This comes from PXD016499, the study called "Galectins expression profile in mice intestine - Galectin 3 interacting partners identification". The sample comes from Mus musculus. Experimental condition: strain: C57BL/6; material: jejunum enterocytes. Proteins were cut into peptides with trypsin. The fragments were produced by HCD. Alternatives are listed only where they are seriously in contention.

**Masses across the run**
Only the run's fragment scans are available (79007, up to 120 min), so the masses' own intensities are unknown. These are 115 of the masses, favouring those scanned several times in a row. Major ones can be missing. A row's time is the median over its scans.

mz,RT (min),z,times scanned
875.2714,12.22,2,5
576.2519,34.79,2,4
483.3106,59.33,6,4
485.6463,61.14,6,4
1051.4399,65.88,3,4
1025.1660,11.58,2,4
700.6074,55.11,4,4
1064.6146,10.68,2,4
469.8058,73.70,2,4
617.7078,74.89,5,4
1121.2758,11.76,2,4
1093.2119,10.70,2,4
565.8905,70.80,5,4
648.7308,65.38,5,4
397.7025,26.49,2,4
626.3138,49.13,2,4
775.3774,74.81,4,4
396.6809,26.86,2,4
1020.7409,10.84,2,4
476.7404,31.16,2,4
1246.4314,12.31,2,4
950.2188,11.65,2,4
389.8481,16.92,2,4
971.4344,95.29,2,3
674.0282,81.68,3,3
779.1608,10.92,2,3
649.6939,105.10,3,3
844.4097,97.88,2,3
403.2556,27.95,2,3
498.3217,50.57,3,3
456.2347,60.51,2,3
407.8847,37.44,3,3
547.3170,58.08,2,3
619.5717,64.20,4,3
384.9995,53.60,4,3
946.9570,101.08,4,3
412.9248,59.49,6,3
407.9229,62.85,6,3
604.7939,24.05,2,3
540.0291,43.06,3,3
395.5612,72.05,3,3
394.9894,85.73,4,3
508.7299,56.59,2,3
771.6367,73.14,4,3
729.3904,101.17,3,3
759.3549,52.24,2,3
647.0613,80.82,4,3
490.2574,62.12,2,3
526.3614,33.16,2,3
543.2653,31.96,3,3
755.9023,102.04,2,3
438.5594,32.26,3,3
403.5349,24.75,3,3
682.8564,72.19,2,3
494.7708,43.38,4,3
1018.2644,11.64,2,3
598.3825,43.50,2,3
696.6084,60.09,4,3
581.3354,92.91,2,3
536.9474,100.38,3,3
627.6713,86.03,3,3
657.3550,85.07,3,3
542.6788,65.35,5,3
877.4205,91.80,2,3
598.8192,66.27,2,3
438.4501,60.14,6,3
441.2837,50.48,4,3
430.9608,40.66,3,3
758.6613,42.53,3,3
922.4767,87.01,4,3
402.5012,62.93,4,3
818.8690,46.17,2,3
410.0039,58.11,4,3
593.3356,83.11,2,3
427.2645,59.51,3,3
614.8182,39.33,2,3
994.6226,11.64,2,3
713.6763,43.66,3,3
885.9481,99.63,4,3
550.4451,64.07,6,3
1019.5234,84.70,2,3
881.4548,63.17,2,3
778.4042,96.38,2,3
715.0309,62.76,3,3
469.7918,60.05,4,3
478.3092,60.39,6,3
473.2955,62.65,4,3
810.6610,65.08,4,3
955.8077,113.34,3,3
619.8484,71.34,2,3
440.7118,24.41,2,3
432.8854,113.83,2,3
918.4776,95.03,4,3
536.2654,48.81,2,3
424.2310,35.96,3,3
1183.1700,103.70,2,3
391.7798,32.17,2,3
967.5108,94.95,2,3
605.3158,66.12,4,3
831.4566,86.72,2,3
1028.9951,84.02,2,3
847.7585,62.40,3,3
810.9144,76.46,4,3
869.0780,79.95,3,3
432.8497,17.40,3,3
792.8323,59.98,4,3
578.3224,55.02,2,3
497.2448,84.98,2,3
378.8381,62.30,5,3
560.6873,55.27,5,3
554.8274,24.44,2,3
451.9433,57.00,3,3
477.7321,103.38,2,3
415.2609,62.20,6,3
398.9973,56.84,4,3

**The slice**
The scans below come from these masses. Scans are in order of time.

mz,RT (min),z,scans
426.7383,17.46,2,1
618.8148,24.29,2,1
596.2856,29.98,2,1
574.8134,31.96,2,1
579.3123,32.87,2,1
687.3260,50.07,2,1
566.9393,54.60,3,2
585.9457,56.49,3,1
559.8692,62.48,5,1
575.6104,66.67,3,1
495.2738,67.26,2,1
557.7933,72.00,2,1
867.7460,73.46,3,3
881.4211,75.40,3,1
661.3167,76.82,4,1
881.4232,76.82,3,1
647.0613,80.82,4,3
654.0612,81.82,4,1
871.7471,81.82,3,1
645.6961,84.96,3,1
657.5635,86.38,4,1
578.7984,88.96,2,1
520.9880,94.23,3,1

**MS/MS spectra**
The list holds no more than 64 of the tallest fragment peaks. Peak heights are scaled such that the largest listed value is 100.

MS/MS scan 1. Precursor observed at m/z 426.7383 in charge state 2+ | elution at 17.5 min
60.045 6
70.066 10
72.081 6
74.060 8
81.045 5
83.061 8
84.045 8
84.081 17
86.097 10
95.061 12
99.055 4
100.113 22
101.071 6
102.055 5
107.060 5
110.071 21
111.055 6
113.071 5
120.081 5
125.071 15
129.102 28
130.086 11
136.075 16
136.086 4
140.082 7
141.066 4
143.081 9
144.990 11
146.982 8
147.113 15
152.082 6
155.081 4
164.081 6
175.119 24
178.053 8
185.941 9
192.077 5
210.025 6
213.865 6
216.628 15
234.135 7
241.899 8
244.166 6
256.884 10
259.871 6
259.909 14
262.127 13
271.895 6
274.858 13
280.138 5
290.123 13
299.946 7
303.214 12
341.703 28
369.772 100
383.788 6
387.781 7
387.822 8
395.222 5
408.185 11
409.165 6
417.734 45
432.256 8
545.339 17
What it could be:
- (+26.02)-GHSLREK	50%
Matched peaks: imm(S) (60.045), b1 (84.045), imm(K-NH3) (84.081), imm(L/I) (86.097), imm(E) (102.055), imm(H) (110.071), y1-H2O (129.102), y1-NH3 (130.086), y1 (147.113), a3 (280.138), b3-H2O (290.123), precursor-H2O++ (417.734), y3 (432.256), y4 (545.339)

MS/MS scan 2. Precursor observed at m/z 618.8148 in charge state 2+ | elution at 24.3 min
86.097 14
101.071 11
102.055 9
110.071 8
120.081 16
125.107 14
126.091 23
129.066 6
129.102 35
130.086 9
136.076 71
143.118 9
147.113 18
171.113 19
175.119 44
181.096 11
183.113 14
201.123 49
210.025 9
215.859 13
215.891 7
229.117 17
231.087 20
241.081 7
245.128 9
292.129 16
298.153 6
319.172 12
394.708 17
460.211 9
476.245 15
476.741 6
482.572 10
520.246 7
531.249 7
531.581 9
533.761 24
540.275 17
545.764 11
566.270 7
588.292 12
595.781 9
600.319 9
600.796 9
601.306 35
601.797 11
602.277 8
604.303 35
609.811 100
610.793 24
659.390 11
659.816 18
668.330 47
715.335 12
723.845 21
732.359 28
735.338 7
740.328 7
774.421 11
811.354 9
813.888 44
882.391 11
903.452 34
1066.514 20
What it could be:
- (+42.01)-KYEDEINKR	70%
- K(+42.01)YEDEINKR	15%
Same sequence; the site is what is uncertain.
Matched peaks under the best match: imm(L/I) (86.097), imm(E) (102.055), imm(Y) (136.076), a1 (143.118), b1 (171.113), y1 (175.119), y8++ (533.761), precursor-H2O++ (609.811), y5 (659.390), y7 (903.452), y8 (1066.514)

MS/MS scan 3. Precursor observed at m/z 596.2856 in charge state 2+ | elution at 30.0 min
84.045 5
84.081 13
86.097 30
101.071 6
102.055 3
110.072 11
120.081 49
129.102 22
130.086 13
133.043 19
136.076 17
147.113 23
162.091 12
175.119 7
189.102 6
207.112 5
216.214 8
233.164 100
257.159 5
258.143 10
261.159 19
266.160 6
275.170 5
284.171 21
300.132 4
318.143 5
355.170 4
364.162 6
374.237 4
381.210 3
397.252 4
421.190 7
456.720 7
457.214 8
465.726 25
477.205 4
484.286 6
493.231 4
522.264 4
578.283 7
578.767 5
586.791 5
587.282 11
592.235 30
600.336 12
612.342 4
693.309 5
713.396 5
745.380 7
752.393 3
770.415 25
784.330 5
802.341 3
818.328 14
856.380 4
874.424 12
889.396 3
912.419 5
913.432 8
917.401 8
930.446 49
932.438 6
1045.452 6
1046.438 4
What it could be:
- (+42.01)-RYDDPEVQK	65%
Matched peaks: imm(E-H2O) (84.045), imm(K-NH3) (84.081), imm(Q) (101.071), imm(E) (102.055), y1-H2O (129.102), y1-NH3 (130.086), imm(Y) (136.076), y1 (147.113), y2-H2O (257.159), y2-NH3 (258.143), y2 (275.170), y3 (374.237), b3 (477.205), precursor-H2O++ (587.282), b4 (592.235), y5 (600.336), b6 (818.328), a7 (889.396), b7 (917.401), b8 (1045.452)

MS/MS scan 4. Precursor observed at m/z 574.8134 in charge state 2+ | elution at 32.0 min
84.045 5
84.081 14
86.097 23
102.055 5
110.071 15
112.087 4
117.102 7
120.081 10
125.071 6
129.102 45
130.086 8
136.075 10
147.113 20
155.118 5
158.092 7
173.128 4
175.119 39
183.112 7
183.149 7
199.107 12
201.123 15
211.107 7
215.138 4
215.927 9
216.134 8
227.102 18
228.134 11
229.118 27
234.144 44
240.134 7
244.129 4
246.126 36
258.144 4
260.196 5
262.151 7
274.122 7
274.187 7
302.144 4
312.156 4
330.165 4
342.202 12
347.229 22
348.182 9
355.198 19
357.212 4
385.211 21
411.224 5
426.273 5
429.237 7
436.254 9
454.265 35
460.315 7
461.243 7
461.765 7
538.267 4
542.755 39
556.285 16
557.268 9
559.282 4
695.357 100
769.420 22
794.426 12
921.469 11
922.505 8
What it could be:
- PEKVPHSQAR	99%
Matched peaks: imm(E-H2O) (84.045), imm(K-NH3) (84.081), imm(E) (102.055), imm(H) (110.071), imm(R-NH3) (112.087), y1-NH3 (158.092), y1 (175.119), a2 (199.107), b2 (227.102), y6++ (348.182), b3 (355.198), internal-EKV (357.212), a4 (426.273), b4-H2O (436.254), b4 (454.265), y4 (461.243), y8++ (461.765), y6 (695.357), y7 (794.426)

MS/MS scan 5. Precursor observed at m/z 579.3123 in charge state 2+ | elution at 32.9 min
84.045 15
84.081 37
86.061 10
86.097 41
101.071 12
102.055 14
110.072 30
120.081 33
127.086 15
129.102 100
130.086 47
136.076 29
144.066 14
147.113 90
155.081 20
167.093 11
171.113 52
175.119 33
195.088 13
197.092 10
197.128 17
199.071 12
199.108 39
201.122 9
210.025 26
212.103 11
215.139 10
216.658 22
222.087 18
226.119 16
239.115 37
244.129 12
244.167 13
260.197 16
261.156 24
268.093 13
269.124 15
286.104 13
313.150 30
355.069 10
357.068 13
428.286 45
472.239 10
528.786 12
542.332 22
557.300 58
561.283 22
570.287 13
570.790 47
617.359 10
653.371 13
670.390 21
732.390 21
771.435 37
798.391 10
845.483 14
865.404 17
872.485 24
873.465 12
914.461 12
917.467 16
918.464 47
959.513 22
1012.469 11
What it could be: not identified

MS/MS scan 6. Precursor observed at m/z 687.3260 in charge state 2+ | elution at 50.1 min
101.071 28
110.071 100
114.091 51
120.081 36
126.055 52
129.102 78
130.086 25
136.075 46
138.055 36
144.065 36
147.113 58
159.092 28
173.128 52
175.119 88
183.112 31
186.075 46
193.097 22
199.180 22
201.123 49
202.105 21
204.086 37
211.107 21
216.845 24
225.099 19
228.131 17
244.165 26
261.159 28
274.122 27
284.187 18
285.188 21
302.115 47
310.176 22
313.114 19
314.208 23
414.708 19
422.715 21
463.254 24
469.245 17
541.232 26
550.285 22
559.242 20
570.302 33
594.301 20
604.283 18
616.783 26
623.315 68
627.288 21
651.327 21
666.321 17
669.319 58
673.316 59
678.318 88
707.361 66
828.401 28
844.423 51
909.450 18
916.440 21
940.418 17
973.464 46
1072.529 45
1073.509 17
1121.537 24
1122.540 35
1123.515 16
What it could be:
- (+42.01)-VC(+57.02)VEHHTFFR	75%
Matched peaks: imm(H) (110.071), a1 (114.091), imm(F) (120.081), y1 (175.119), a2 (274.122), b2 (302.115), y6++ (422.715), y4 (570.302), y9++ (616.783), precursor-H2O++ (678.318), y5 (707.361), y6 (844.423), y7 (973.464), y8 (1072.529)

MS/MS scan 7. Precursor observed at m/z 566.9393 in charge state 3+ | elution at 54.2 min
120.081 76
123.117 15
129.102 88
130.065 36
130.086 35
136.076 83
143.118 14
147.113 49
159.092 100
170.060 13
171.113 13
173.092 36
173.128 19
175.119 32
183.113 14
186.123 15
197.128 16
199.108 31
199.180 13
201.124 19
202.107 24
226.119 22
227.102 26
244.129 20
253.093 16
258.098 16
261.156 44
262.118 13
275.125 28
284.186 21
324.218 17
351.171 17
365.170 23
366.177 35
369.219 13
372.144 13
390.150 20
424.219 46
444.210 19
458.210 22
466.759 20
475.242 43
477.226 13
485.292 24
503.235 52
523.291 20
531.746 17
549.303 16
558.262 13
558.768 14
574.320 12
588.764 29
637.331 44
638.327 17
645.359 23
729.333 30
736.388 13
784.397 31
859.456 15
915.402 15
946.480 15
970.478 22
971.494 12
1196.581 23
What it could be:
- LDHHPEWFNVYNK	99%
Matched peaks: imm(F) (120.081), y1-H2O (129.102), y1-NH3 (130.086), imm(Y) (136.076), y1 (147.113), imm(W) (159.092), internal-PE-CO (199.108), a2 (201.124), internal-PE (227.102), y2-NH3 (244.129), internal-DH (253.093), y2 (261.156), internal-FN (262.118), internal-HH (275.125), b6++ (365.170), b3 (366.177), internal-DHH (390.150), y3 (424.219), b7++ (458.210), a4 (475.242), y7-NH3++ (477.226), b4 (503.235), y4 (523.291), b8++ (531.746), b9++ (588.764), y5 (637.331), b6 (729.333), y6 (784.397), y7 (970.478), y9 (1196.581)

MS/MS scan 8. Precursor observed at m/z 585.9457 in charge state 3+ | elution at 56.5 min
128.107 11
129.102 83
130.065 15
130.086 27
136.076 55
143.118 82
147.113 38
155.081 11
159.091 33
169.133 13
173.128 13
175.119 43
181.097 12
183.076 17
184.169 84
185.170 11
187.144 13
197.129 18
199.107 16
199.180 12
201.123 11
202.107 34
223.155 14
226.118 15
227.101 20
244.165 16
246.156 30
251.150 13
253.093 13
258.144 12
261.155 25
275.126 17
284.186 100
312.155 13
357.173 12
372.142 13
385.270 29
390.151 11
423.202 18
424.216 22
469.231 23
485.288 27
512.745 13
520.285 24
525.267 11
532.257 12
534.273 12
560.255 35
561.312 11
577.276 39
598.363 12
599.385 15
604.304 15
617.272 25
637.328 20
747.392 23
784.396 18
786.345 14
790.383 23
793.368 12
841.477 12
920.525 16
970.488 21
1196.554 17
Compared with scan 7, this peptide measures about 57.02 Da heavier. Recurring here: that scan's y1, y2, y3, y5, y6, y7 and y9. Moved by the same mass, divided by the ion's charge: that scan's b3 to 423.202, b4 to 560.255, b6 to 786.345, b9++ to 617.272.
What it could be:
- (+57.02)-LDHHPEWFNVYNK	65%
- LDH(+57.02)HPEWFNVYNK	10%
- LD(+57.02)HHPEWFNVYNK	10%
Same sequence; the site is what is uncertain.
Matched peaks under the best match: y1-H2O (129.102), y1-NH3 (130.086), imm(Y) (136.076), a1 (143.118), y1 (147.113), imm(W) (159.091), a2 (258.144), y2 (261.155), internal-DHH (390.151), b3 (423.202), y3 (424.216), a4 (532.257), b4 (560.255), b9++ (617.272), y5 (637.328), y6 (784.396), b6 (786.345), y12++ (793.368), y7 (970.488), y9 (1196.554)

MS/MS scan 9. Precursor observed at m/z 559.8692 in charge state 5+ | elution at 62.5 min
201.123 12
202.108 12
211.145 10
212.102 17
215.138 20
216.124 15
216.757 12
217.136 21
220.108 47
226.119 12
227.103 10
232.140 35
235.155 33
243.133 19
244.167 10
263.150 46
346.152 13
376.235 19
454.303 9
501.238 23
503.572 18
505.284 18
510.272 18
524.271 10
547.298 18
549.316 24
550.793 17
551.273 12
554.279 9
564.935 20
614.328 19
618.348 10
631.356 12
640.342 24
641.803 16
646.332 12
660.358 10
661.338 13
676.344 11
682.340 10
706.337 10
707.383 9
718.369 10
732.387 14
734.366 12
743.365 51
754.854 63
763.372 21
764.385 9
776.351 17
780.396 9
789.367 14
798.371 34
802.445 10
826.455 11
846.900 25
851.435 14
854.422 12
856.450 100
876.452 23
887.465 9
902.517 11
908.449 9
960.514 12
What it could be: unassigned

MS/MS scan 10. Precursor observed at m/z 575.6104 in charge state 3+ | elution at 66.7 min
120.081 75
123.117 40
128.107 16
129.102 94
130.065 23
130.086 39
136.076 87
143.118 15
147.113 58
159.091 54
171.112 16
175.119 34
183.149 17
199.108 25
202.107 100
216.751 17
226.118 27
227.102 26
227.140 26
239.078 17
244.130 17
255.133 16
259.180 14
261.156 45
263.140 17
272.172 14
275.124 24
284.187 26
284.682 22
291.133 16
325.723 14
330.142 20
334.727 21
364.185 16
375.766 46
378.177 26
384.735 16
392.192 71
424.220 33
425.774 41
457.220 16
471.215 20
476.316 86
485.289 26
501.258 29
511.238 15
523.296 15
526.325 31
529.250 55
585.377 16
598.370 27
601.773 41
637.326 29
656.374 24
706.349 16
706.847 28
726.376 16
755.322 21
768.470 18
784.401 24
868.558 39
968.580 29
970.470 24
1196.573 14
Compared with scan 7, the neutral mass is about 26.01 Da heavier. Recurring here: scan 7's y1, y2, y3, y5, y6, y7 and y9. Shifted by that mass, divided by the ion's charge: that scan's b3 to 392.192, b4 to 529.250, b6++ to 378.177, b7++ to 471.215, b9++ to 601.773.
What it could be:
- (+26.02)-LDHHPEWFNVYNK	85%
Matched peaks: imm(F) (120.081), y1-H2O (129.102), y1-NH3 (130.086), imm(Y) (136.076), y1 (147.113), imm(W) (159.091), a2 (227.140), y2-NH3 (244.130), b2 (255.133), y2 (261.156), b6++ (378.177), b3 (392.192), y3 (424.220), b7++ (471.215), a4 (501.258), b4-H2O (511.238), b4 (529.250), b9++ (601.773), y5 (637.326), y6 (784.401), y7 (970.470), y9 (1196.573)

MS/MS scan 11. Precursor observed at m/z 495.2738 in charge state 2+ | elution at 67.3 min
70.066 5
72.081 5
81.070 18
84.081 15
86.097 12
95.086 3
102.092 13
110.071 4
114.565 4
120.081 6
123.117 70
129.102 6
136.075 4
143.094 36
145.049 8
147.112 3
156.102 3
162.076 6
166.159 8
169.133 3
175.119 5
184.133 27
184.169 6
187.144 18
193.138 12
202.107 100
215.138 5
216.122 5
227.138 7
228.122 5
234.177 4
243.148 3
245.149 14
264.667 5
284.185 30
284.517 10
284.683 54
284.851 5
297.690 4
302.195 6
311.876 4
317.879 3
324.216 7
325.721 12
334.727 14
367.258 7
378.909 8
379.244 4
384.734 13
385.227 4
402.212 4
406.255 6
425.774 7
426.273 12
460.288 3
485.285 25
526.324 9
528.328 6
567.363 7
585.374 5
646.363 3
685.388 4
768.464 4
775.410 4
What it could be:
- TLEWATLR	90%
Matched peaks: imm(L/I) (86.097), y1 (175.119), a2 (187.144), b2 (215.138), y4 (460.288), y5 (646.363), y6 (775.410)

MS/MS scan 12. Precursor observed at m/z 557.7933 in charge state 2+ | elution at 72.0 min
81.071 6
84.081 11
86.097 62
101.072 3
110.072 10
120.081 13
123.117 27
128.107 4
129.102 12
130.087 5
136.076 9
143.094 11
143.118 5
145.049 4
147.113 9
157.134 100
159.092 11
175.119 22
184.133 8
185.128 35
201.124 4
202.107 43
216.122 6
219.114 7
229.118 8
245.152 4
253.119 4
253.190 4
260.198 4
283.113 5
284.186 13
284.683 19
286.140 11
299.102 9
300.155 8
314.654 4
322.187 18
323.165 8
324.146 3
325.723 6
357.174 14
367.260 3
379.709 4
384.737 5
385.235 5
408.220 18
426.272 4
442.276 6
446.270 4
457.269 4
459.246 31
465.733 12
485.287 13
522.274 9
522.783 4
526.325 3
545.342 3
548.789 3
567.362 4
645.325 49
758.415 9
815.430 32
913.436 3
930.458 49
What it could be:
- ALDGLWHFR	99%
Matched peaks: imm(L/I) (86.097), imm(H) (110.072), imm(F) (120.081), a2 (157.134), imm(W) (159.092), y1 (175.119), b2 (185.128), internal-LD-CO (201.124), internal-LD (229.118), internal-LDG (286.140), b3 (300.155), y4-NH3++ (314.654), y2 (322.187), y4++ (323.165), internal-WH (324.146), b4 (357.174), y5++ (379.709), y6++ (408.220), y3 (459.246), y7++ (465.733), y8++ (522.274), precursor-H2O++ (548.789), y4 (645.325), y5 (758.415), y6 (815.430), y7-NH3 (913.436), y7 (930.458)

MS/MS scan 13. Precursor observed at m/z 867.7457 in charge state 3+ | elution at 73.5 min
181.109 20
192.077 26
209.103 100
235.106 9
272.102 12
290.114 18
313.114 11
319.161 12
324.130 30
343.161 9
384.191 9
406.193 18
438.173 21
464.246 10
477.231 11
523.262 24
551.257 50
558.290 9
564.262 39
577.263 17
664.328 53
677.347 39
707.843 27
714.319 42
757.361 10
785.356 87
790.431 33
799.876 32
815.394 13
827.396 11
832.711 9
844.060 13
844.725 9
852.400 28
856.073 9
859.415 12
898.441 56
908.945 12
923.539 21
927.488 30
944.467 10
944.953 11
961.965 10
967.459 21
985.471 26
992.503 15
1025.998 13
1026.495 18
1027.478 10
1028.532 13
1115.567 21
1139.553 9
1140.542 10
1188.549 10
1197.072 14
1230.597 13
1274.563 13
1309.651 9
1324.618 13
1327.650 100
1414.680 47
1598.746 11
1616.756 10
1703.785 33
What it could be:
- AHDGGIYAISW(+15.99)SPDSTHLLSASGDK	90%
Matched peaks: a2 (181.109), b2 (209.103), internal-YA (235.106), internal-SW(+15.99)-H2O (272.102), internal-SW(+15.99) (290.114), y3 (319.161), b3 (324.130), internal-DGGI (343.161), y4 (406.193), b5 (438.173), y9++ (464.246), y5 (477.231), a6 (523.262), b6 (551.257), y11++ (558.290), y6 (564.262), y13++ (664.328), y7 (677.347), y14++ (707.843), b7 (714.319), a8 (757.361), b8 (785.356), y8 (790.431), y15-H2O++ (799.876), y16++ (852.400), b9 (898.441), y17++ (908.945), y9 (927.488), b10-H2O (967.459), b10 (985.471), y19++ (1025.998), y19++ M+1 (1026.495), y10 (1028.532), y11 (1115.567), y22++ (1139.553), y23-NH3++ (1188.549), y23++ (1197.072), y12 (1230.597), y13 (1327.650), y14 (1414.680), y15-H2O (1598.746), y15 (1616.756), y16 (1703.785)

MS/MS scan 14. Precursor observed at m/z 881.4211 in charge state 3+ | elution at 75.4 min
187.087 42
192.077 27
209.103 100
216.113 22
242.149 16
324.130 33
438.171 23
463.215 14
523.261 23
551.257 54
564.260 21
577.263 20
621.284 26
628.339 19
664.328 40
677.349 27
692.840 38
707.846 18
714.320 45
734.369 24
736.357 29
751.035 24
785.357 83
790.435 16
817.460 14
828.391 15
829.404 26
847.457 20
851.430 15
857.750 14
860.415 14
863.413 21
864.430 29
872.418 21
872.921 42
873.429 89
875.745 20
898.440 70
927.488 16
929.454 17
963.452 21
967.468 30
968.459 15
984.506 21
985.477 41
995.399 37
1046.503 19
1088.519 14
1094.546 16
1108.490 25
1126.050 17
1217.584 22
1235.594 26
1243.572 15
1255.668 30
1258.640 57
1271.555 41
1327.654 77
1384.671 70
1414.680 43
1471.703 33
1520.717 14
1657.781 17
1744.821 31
Against scan 13, the neutral mass is about 41.03 Da heavier. Shared peaks include scan 13's b2, b3, b5, b6, b7, b8, b9 and b10. Moved by the same mass, divided by the ion's charge: that scan's y15 to 1657.781, y16 to 1744.821, y17++ to 929.454, y19++ to 1046.503, y23++ to 1217.584.
What it could be:
- AHDGGIYAISWSPDSTHLLSASGD(+57.02)K	65%
Matched peaks: b2 (209.103), b3 (324.130), b5 (438.171), y4 (463.215), a6 (523.261), b6 (551.257), y6 (621.284), y13++ (692.840), b7 (714.320), y7 (734.369), y14++ (736.357), b8 (785.357), y8 (847.457), precursor-NH3+++ (875.745), b9 (898.440), y17++ (929.454), b10-H2O (967.468), y9 (984.506), b10 (985.477), y19++ (1046.503), y23++ (1217.584), y13 (1384.671), y14 (1471.703), y15 (1657.781), y16 (1744.821)

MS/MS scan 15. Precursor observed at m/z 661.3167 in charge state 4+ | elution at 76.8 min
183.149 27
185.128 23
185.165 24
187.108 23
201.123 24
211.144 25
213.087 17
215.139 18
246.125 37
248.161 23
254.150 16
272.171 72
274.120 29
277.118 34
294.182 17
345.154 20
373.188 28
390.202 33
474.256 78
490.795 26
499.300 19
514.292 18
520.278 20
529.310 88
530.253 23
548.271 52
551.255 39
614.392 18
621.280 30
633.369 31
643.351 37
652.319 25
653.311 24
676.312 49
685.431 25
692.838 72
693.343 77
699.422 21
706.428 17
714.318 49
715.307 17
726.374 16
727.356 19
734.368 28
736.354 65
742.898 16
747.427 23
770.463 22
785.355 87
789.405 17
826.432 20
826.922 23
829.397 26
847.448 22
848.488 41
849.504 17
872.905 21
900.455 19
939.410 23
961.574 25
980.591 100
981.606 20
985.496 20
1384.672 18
What it could be:
- AHDGGIYAISWSPDSTHLLSASGD(+57.02)K	35%
Matched peaks: b6 (551.255), y6 (621.280), y13++ (692.838), y13++ M+1 (693.343), b7 (714.318), b21+++ (727.356), y7 (734.368), y14++ (736.354), b8 (785.355), y15++ (829.397), y8 (847.448), y16++ (872.905), y13 (1384.672)

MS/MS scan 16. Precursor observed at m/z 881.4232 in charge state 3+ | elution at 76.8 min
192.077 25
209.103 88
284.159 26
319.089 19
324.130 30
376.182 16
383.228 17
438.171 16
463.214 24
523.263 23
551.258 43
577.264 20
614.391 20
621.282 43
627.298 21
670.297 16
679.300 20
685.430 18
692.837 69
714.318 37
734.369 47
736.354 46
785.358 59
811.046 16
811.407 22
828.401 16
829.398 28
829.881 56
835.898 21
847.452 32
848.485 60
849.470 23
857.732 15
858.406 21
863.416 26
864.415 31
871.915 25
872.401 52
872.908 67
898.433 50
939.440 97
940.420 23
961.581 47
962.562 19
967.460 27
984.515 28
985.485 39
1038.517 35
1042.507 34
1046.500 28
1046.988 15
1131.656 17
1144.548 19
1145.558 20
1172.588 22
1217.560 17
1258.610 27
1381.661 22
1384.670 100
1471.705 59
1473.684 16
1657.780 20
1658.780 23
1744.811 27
Compared with scan 13, this peptide measures about 41.03 Da heavier. The peaks in common include scan 13's b2, b3, b5, b6, b7, b8, b9 and b10. Shifted by that mass, divided by the ion's charge: that scan's y15 to 1657.780, y16 to 1744.811, y16++ to 872.908, y19++ to 1046.500.
What it could be:
- AHDGGIYAISWSPDSTHLLSASGD(+57.02)K	70%
Matched peaks: b2 (209.103), b3 (324.130), y3 (376.182), b5 (438.171), y4 (463.214), a6 (523.263), b6 (551.258), y6 (621.282), y13++ (692.837), b7 (714.318), y7 (734.369), y14++ (736.354), b8 (785.358), y15++ (829.398), b16++ (829.881), y8 (847.452), y16++ (872.908), b9 (898.433), b10-H2O (967.460), y9 (984.515), b10 (985.485), y19++ (1046.500), y11 (1172.588), y13 (1384.670), y14 (1471.705), y15 (1657.780), y15 M+1 (1658.780), y16 (1744.811)

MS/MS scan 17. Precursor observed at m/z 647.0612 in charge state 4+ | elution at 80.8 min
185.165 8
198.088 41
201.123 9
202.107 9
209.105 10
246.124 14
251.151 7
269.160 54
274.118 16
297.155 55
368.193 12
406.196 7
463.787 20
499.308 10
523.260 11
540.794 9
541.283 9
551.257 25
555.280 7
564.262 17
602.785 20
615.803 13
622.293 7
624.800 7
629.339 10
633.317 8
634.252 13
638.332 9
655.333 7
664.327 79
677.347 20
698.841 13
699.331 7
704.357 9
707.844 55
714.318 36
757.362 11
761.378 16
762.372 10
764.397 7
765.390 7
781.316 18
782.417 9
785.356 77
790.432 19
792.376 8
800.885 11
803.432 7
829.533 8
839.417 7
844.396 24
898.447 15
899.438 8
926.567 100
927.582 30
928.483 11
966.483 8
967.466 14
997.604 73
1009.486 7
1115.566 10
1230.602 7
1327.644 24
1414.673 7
Relative to scan 13, the neutral mass is about 16.00 Da lighter. Shared peaks include scan 13's y7, y8, y11, y12, y13, y13++, y14 and y14++. Moved by the same mass, divided by the ion's charge: scan 13's y16++ to 844.396.
What it could be:
- AHDGGIYAISWSPDSTHLLSASGDK	99%
Matched peaks: internal-IS (201.123), b2 (209.105), internal-HL (251.151), y6-NH3++ (274.118), y4 (406.196), a6 (523.260), b6 (551.257), y6 (564.262), y12++ (615.803), y13-H2O++ (655.333), y13++ (664.327), y7 (677.347), y14-H2O++ (698.841), y14-NH3++ (699.331), y14++ (707.844), b7 (714.318), a8 (757.362), b8 (785.356), y8 (790.432), y15-NH3++ (792.376), y15++ (800.885), y16++ (844.396), b9 (898.447), b10-H2O (967.466), y19-NH3++ (1009.486), y11 (1115.566), y12 (1230.602), y13 (1327.644), y14 (1414.673)

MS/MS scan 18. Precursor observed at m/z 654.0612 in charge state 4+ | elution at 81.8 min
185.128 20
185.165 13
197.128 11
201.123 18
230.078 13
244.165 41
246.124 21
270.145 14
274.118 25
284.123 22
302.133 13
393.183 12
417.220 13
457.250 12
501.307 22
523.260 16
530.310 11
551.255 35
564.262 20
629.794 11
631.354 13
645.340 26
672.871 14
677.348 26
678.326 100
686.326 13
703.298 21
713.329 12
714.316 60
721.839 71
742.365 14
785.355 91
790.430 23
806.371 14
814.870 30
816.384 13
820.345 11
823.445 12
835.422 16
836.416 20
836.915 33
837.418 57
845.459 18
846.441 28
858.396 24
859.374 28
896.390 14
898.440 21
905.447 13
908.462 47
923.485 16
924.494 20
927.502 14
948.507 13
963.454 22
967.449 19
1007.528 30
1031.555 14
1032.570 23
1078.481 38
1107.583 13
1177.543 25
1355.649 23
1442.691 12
Compared with scan 17, the neutral mass is about 28.00 Da heavier. Shared peaks include that scan's b6, b7, b8, b9, y6, y7 and y8. Shifted by that mass, divided by the ion's charge: scan 17's y14 to 1442.691, y14++ to 721.839, y15++ to 814.870, y16++ to 858.396.
What it could be:
- AHDGGIYAISWSPDS(+27.99)THLLSASGDK	75%
- AHDGGIYAISWSPDST(+27.99)HLLSASGDK	10%
Same sequence; the site is what is uncertain.
Matched peaks under the best match: internal-AI (185.128), internal-IS (201.123), internal-DGG (230.078), y6-NH3++ (274.118), y3-NH3 (302.133), b8++ (393.183), a6 (523.260), b6 (551.255), y6 (564.262), b12++ (629.794), y7 (677.348), b13++ (678.326), a7 (686.326), y14-NH3++ (713.329), b7 (714.316), y14++ (721.839), b8 (785.355), y8 (790.430), y15-NH3++ (806.371), y15++ (814.870), y16++ (858.396), b9 (898.440), b10-H2O (967.449), b13 (1355.649), y14 (1442.691)

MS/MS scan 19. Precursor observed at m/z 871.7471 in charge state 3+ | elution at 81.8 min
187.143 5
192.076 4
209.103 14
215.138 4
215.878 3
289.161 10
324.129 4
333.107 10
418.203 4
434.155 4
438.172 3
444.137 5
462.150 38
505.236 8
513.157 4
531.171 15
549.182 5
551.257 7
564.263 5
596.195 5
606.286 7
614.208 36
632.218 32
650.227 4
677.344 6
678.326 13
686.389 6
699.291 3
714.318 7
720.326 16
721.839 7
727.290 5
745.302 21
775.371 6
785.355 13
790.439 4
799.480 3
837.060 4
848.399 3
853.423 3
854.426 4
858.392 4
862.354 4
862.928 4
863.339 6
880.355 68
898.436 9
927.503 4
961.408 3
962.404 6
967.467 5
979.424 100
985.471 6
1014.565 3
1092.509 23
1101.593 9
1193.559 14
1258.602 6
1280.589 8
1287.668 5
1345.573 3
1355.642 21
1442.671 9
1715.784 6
Against scan 17, the neutral mass is about 28.00 Da heavier. The peaks in common include that scan's b2, b6, b7, b8, b9, y6 and y7. Moved by the same mass, divided by the ion's charge: scan 17's y14 to 1442.671, y14++ to 721.839, y16++ to 858.392.
What it could be:
- AHDGGIYAISWSPDS(+27.99)THLLSASGDK	75%
- AHDGGIYAISWSPDST(+27.99)HLLSASGDK	10%
Same sequence; the site is what is uncertain.
Matched peaks under the best match: b2 (209.103), b3 (324.129), b5 (438.172), b6 (551.257), y6 (564.263), y7 (677.344), b13++ (678.326), b7 (714.318), y14++ (721.839), b8 (785.355), y16++ (858.392), b9 (898.436), b10-H2O (967.467), b10 (985.471), b13 (1355.642), y14 (1442.671), y16 (1715.784)

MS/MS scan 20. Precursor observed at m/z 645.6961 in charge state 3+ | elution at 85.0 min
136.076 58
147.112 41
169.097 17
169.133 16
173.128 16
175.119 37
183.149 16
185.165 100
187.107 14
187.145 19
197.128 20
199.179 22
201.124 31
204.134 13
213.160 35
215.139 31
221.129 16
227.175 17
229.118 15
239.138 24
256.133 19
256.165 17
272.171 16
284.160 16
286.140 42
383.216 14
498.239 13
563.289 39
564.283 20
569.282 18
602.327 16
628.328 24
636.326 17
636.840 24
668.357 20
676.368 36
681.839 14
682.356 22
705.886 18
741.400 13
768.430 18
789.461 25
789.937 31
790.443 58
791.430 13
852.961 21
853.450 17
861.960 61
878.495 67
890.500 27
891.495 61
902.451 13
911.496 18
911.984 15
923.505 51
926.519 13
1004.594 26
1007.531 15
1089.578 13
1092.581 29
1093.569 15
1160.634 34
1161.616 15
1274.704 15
What it could be:
- LVGSPAHIAYHLLSDLTK	99%
Matched peaks: imm(Y) (136.076), y1 (147.112), a2 (185.165), b2 (213.160), y12++ (705.886), y13++ (741.400), y7 (789.461), y14++ (789.937), y14++ M+1 (790.443), y16-H2O++ (852.961), y16-NH3++ (853.450), y16++ (861.960), y17++ (911.496), y8 (926.519), y9 (1089.578), y10 (1160.634)

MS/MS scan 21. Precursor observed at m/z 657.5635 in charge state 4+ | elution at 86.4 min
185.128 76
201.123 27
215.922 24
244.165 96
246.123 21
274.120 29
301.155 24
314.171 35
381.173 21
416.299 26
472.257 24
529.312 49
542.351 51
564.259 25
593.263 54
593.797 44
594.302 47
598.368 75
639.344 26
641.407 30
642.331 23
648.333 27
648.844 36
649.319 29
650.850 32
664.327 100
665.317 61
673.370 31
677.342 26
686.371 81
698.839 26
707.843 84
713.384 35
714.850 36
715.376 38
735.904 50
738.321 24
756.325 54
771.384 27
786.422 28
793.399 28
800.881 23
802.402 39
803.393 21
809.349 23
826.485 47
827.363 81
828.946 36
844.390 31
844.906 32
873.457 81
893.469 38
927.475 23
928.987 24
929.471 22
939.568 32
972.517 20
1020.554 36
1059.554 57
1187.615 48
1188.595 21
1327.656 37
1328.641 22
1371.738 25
What it could be:
- (+42.01)-AHDGGIYAISWSPDSTHLLSASGDK	30%
Matched peaks: y6-NH3++ (274.120), y3-H2O (301.155), y6 (564.259), b6 (593.263), y13++ (664.327), y7 (677.342), y14-H2O++ (698.839), y14++ (707.843), b7-H2O (738.321), b7 (756.325), y15++ (800.881), b8-H2O (809.349), b8 (827.363), y16++ (844.390), y9 (927.475), y13 (1327.656)

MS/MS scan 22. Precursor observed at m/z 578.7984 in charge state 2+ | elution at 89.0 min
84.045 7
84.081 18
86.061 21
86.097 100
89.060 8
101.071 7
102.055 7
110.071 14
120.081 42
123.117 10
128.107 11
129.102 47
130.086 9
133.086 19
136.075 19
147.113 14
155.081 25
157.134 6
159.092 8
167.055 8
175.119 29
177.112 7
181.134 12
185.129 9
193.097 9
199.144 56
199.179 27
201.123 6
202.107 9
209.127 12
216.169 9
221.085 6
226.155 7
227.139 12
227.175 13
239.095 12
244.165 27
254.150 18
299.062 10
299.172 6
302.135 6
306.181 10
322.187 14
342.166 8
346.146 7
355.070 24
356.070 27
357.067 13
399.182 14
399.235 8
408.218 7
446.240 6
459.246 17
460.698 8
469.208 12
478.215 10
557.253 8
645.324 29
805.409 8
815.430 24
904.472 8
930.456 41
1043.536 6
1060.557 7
Against scan 12, this peptide measures about 42.01 Da heavier. Recurring here: scan 12's y1, y2, y3, y4, y6, y6++ and y7. Moved by the same mass: scan 12's b2 to 227.139, b3 to 342.166, b4 to 399.182.
What it could be:
- (+42.01)-ALDGLWHFR	85%
Matched peaks: a1 (86.061), imm(L/I) (86.097), imm(H) (110.071), imm(F) (120.081), imm(W) (159.092), y1 (175.119), a2 (199.144), b2-H2O (209.127), b2 (227.139), y2 (322.187), b3 (342.166), b4 (399.182), y6++ (408.218), y3 (459.246), y4 (645.324), y6 (815.430), y7 (930.456), y8 (1043.536)

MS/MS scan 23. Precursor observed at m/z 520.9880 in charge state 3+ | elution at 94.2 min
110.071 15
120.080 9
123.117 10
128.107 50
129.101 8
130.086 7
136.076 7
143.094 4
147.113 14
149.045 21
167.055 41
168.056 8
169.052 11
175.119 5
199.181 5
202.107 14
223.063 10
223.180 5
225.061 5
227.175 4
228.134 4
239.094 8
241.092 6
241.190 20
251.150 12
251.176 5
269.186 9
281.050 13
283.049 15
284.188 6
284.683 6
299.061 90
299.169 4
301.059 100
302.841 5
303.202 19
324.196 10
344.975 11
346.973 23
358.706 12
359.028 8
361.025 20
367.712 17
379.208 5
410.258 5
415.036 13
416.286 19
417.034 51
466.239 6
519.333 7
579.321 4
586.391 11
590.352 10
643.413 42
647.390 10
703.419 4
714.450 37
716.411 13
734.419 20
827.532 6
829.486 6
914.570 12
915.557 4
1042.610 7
What it could be:
- (+42.01)-LLIHQSLAGGIIGVK	75%
Matched peaks: imm(H) (110.071), a1 (128.107), y1-H2O (129.101), y1-NH3 (130.086), y1 (147.113), internal-GGI (228.134), a2 (241.190), b2-H2O (251.176), b2 (269.186), internal-LAGG (299.169), y3 (303.202), b5++ (324.196), b6-H2O++ (358.706), b6++ (367.712), internal-IHQ (379.208), y4 (416.286), internal-IHQS (466.239), b4 (519.333), y6 (586.391), y7 (643.413), b5 (647.390), y8 (714.450), b6-H2O (716.411), b6 (734.419), y9 (827.532), b7-H2O (829.486), y10 (914.570)

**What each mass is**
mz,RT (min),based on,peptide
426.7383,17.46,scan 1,(+26.02)-GHSLREK (uncertain)
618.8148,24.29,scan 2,(+42.01)-KYEDEINKR (site uncertain)
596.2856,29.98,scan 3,(+42.01)-RYDDPEVQK (uncertain)
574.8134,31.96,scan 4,PEKVPHSQAR
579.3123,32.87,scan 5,unknown
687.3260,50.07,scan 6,(+42.01)-VC(+57.02)VEHHTFFR (uncertain)
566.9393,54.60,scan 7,LDHHPEWFNVYNK
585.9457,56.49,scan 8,(+57.02)-LDHHPEWFNVYNK (site uncertain)
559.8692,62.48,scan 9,unknown
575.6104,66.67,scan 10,(+26.02)-LDHHPEWFNVYNK
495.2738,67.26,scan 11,TLEWATLR
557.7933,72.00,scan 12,ALDGLWHFR
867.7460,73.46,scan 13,AHDGGIYAISW(+15.99)SPDSTHLLSASGDK
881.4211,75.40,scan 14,AHDGGIYAISWSPDSTHLLSASGD(+57.02)K (uncertain)
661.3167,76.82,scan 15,AHDGGIYAISWSPDSTHLLSASGD(+57.02)K (only a guess)
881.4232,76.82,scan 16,AHDGGIYAISWSPDSTHLLSASGD(+57.02)K (uncertain)
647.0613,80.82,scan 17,AHDGGIYAISWSPDSTHLLSASGDK
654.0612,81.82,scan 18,AHDGGIYAISWSPDS(+27.99)THLLSASGDK (site uncertain)
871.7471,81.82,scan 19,AHDGGIYAISWSPDS(+27.99)THLLSASGDK (site uncertain)
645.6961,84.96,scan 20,LVGSPAHIAYHLLSDLTK
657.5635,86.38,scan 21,(+42.01)-AHDGGIYAISWSPDSTHLLSASGDK (only a guess)
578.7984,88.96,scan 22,(+42.01)-ALDGLWHFR
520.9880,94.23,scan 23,(+42.01)-LLIHQSLAGGIIGVK (uncertain)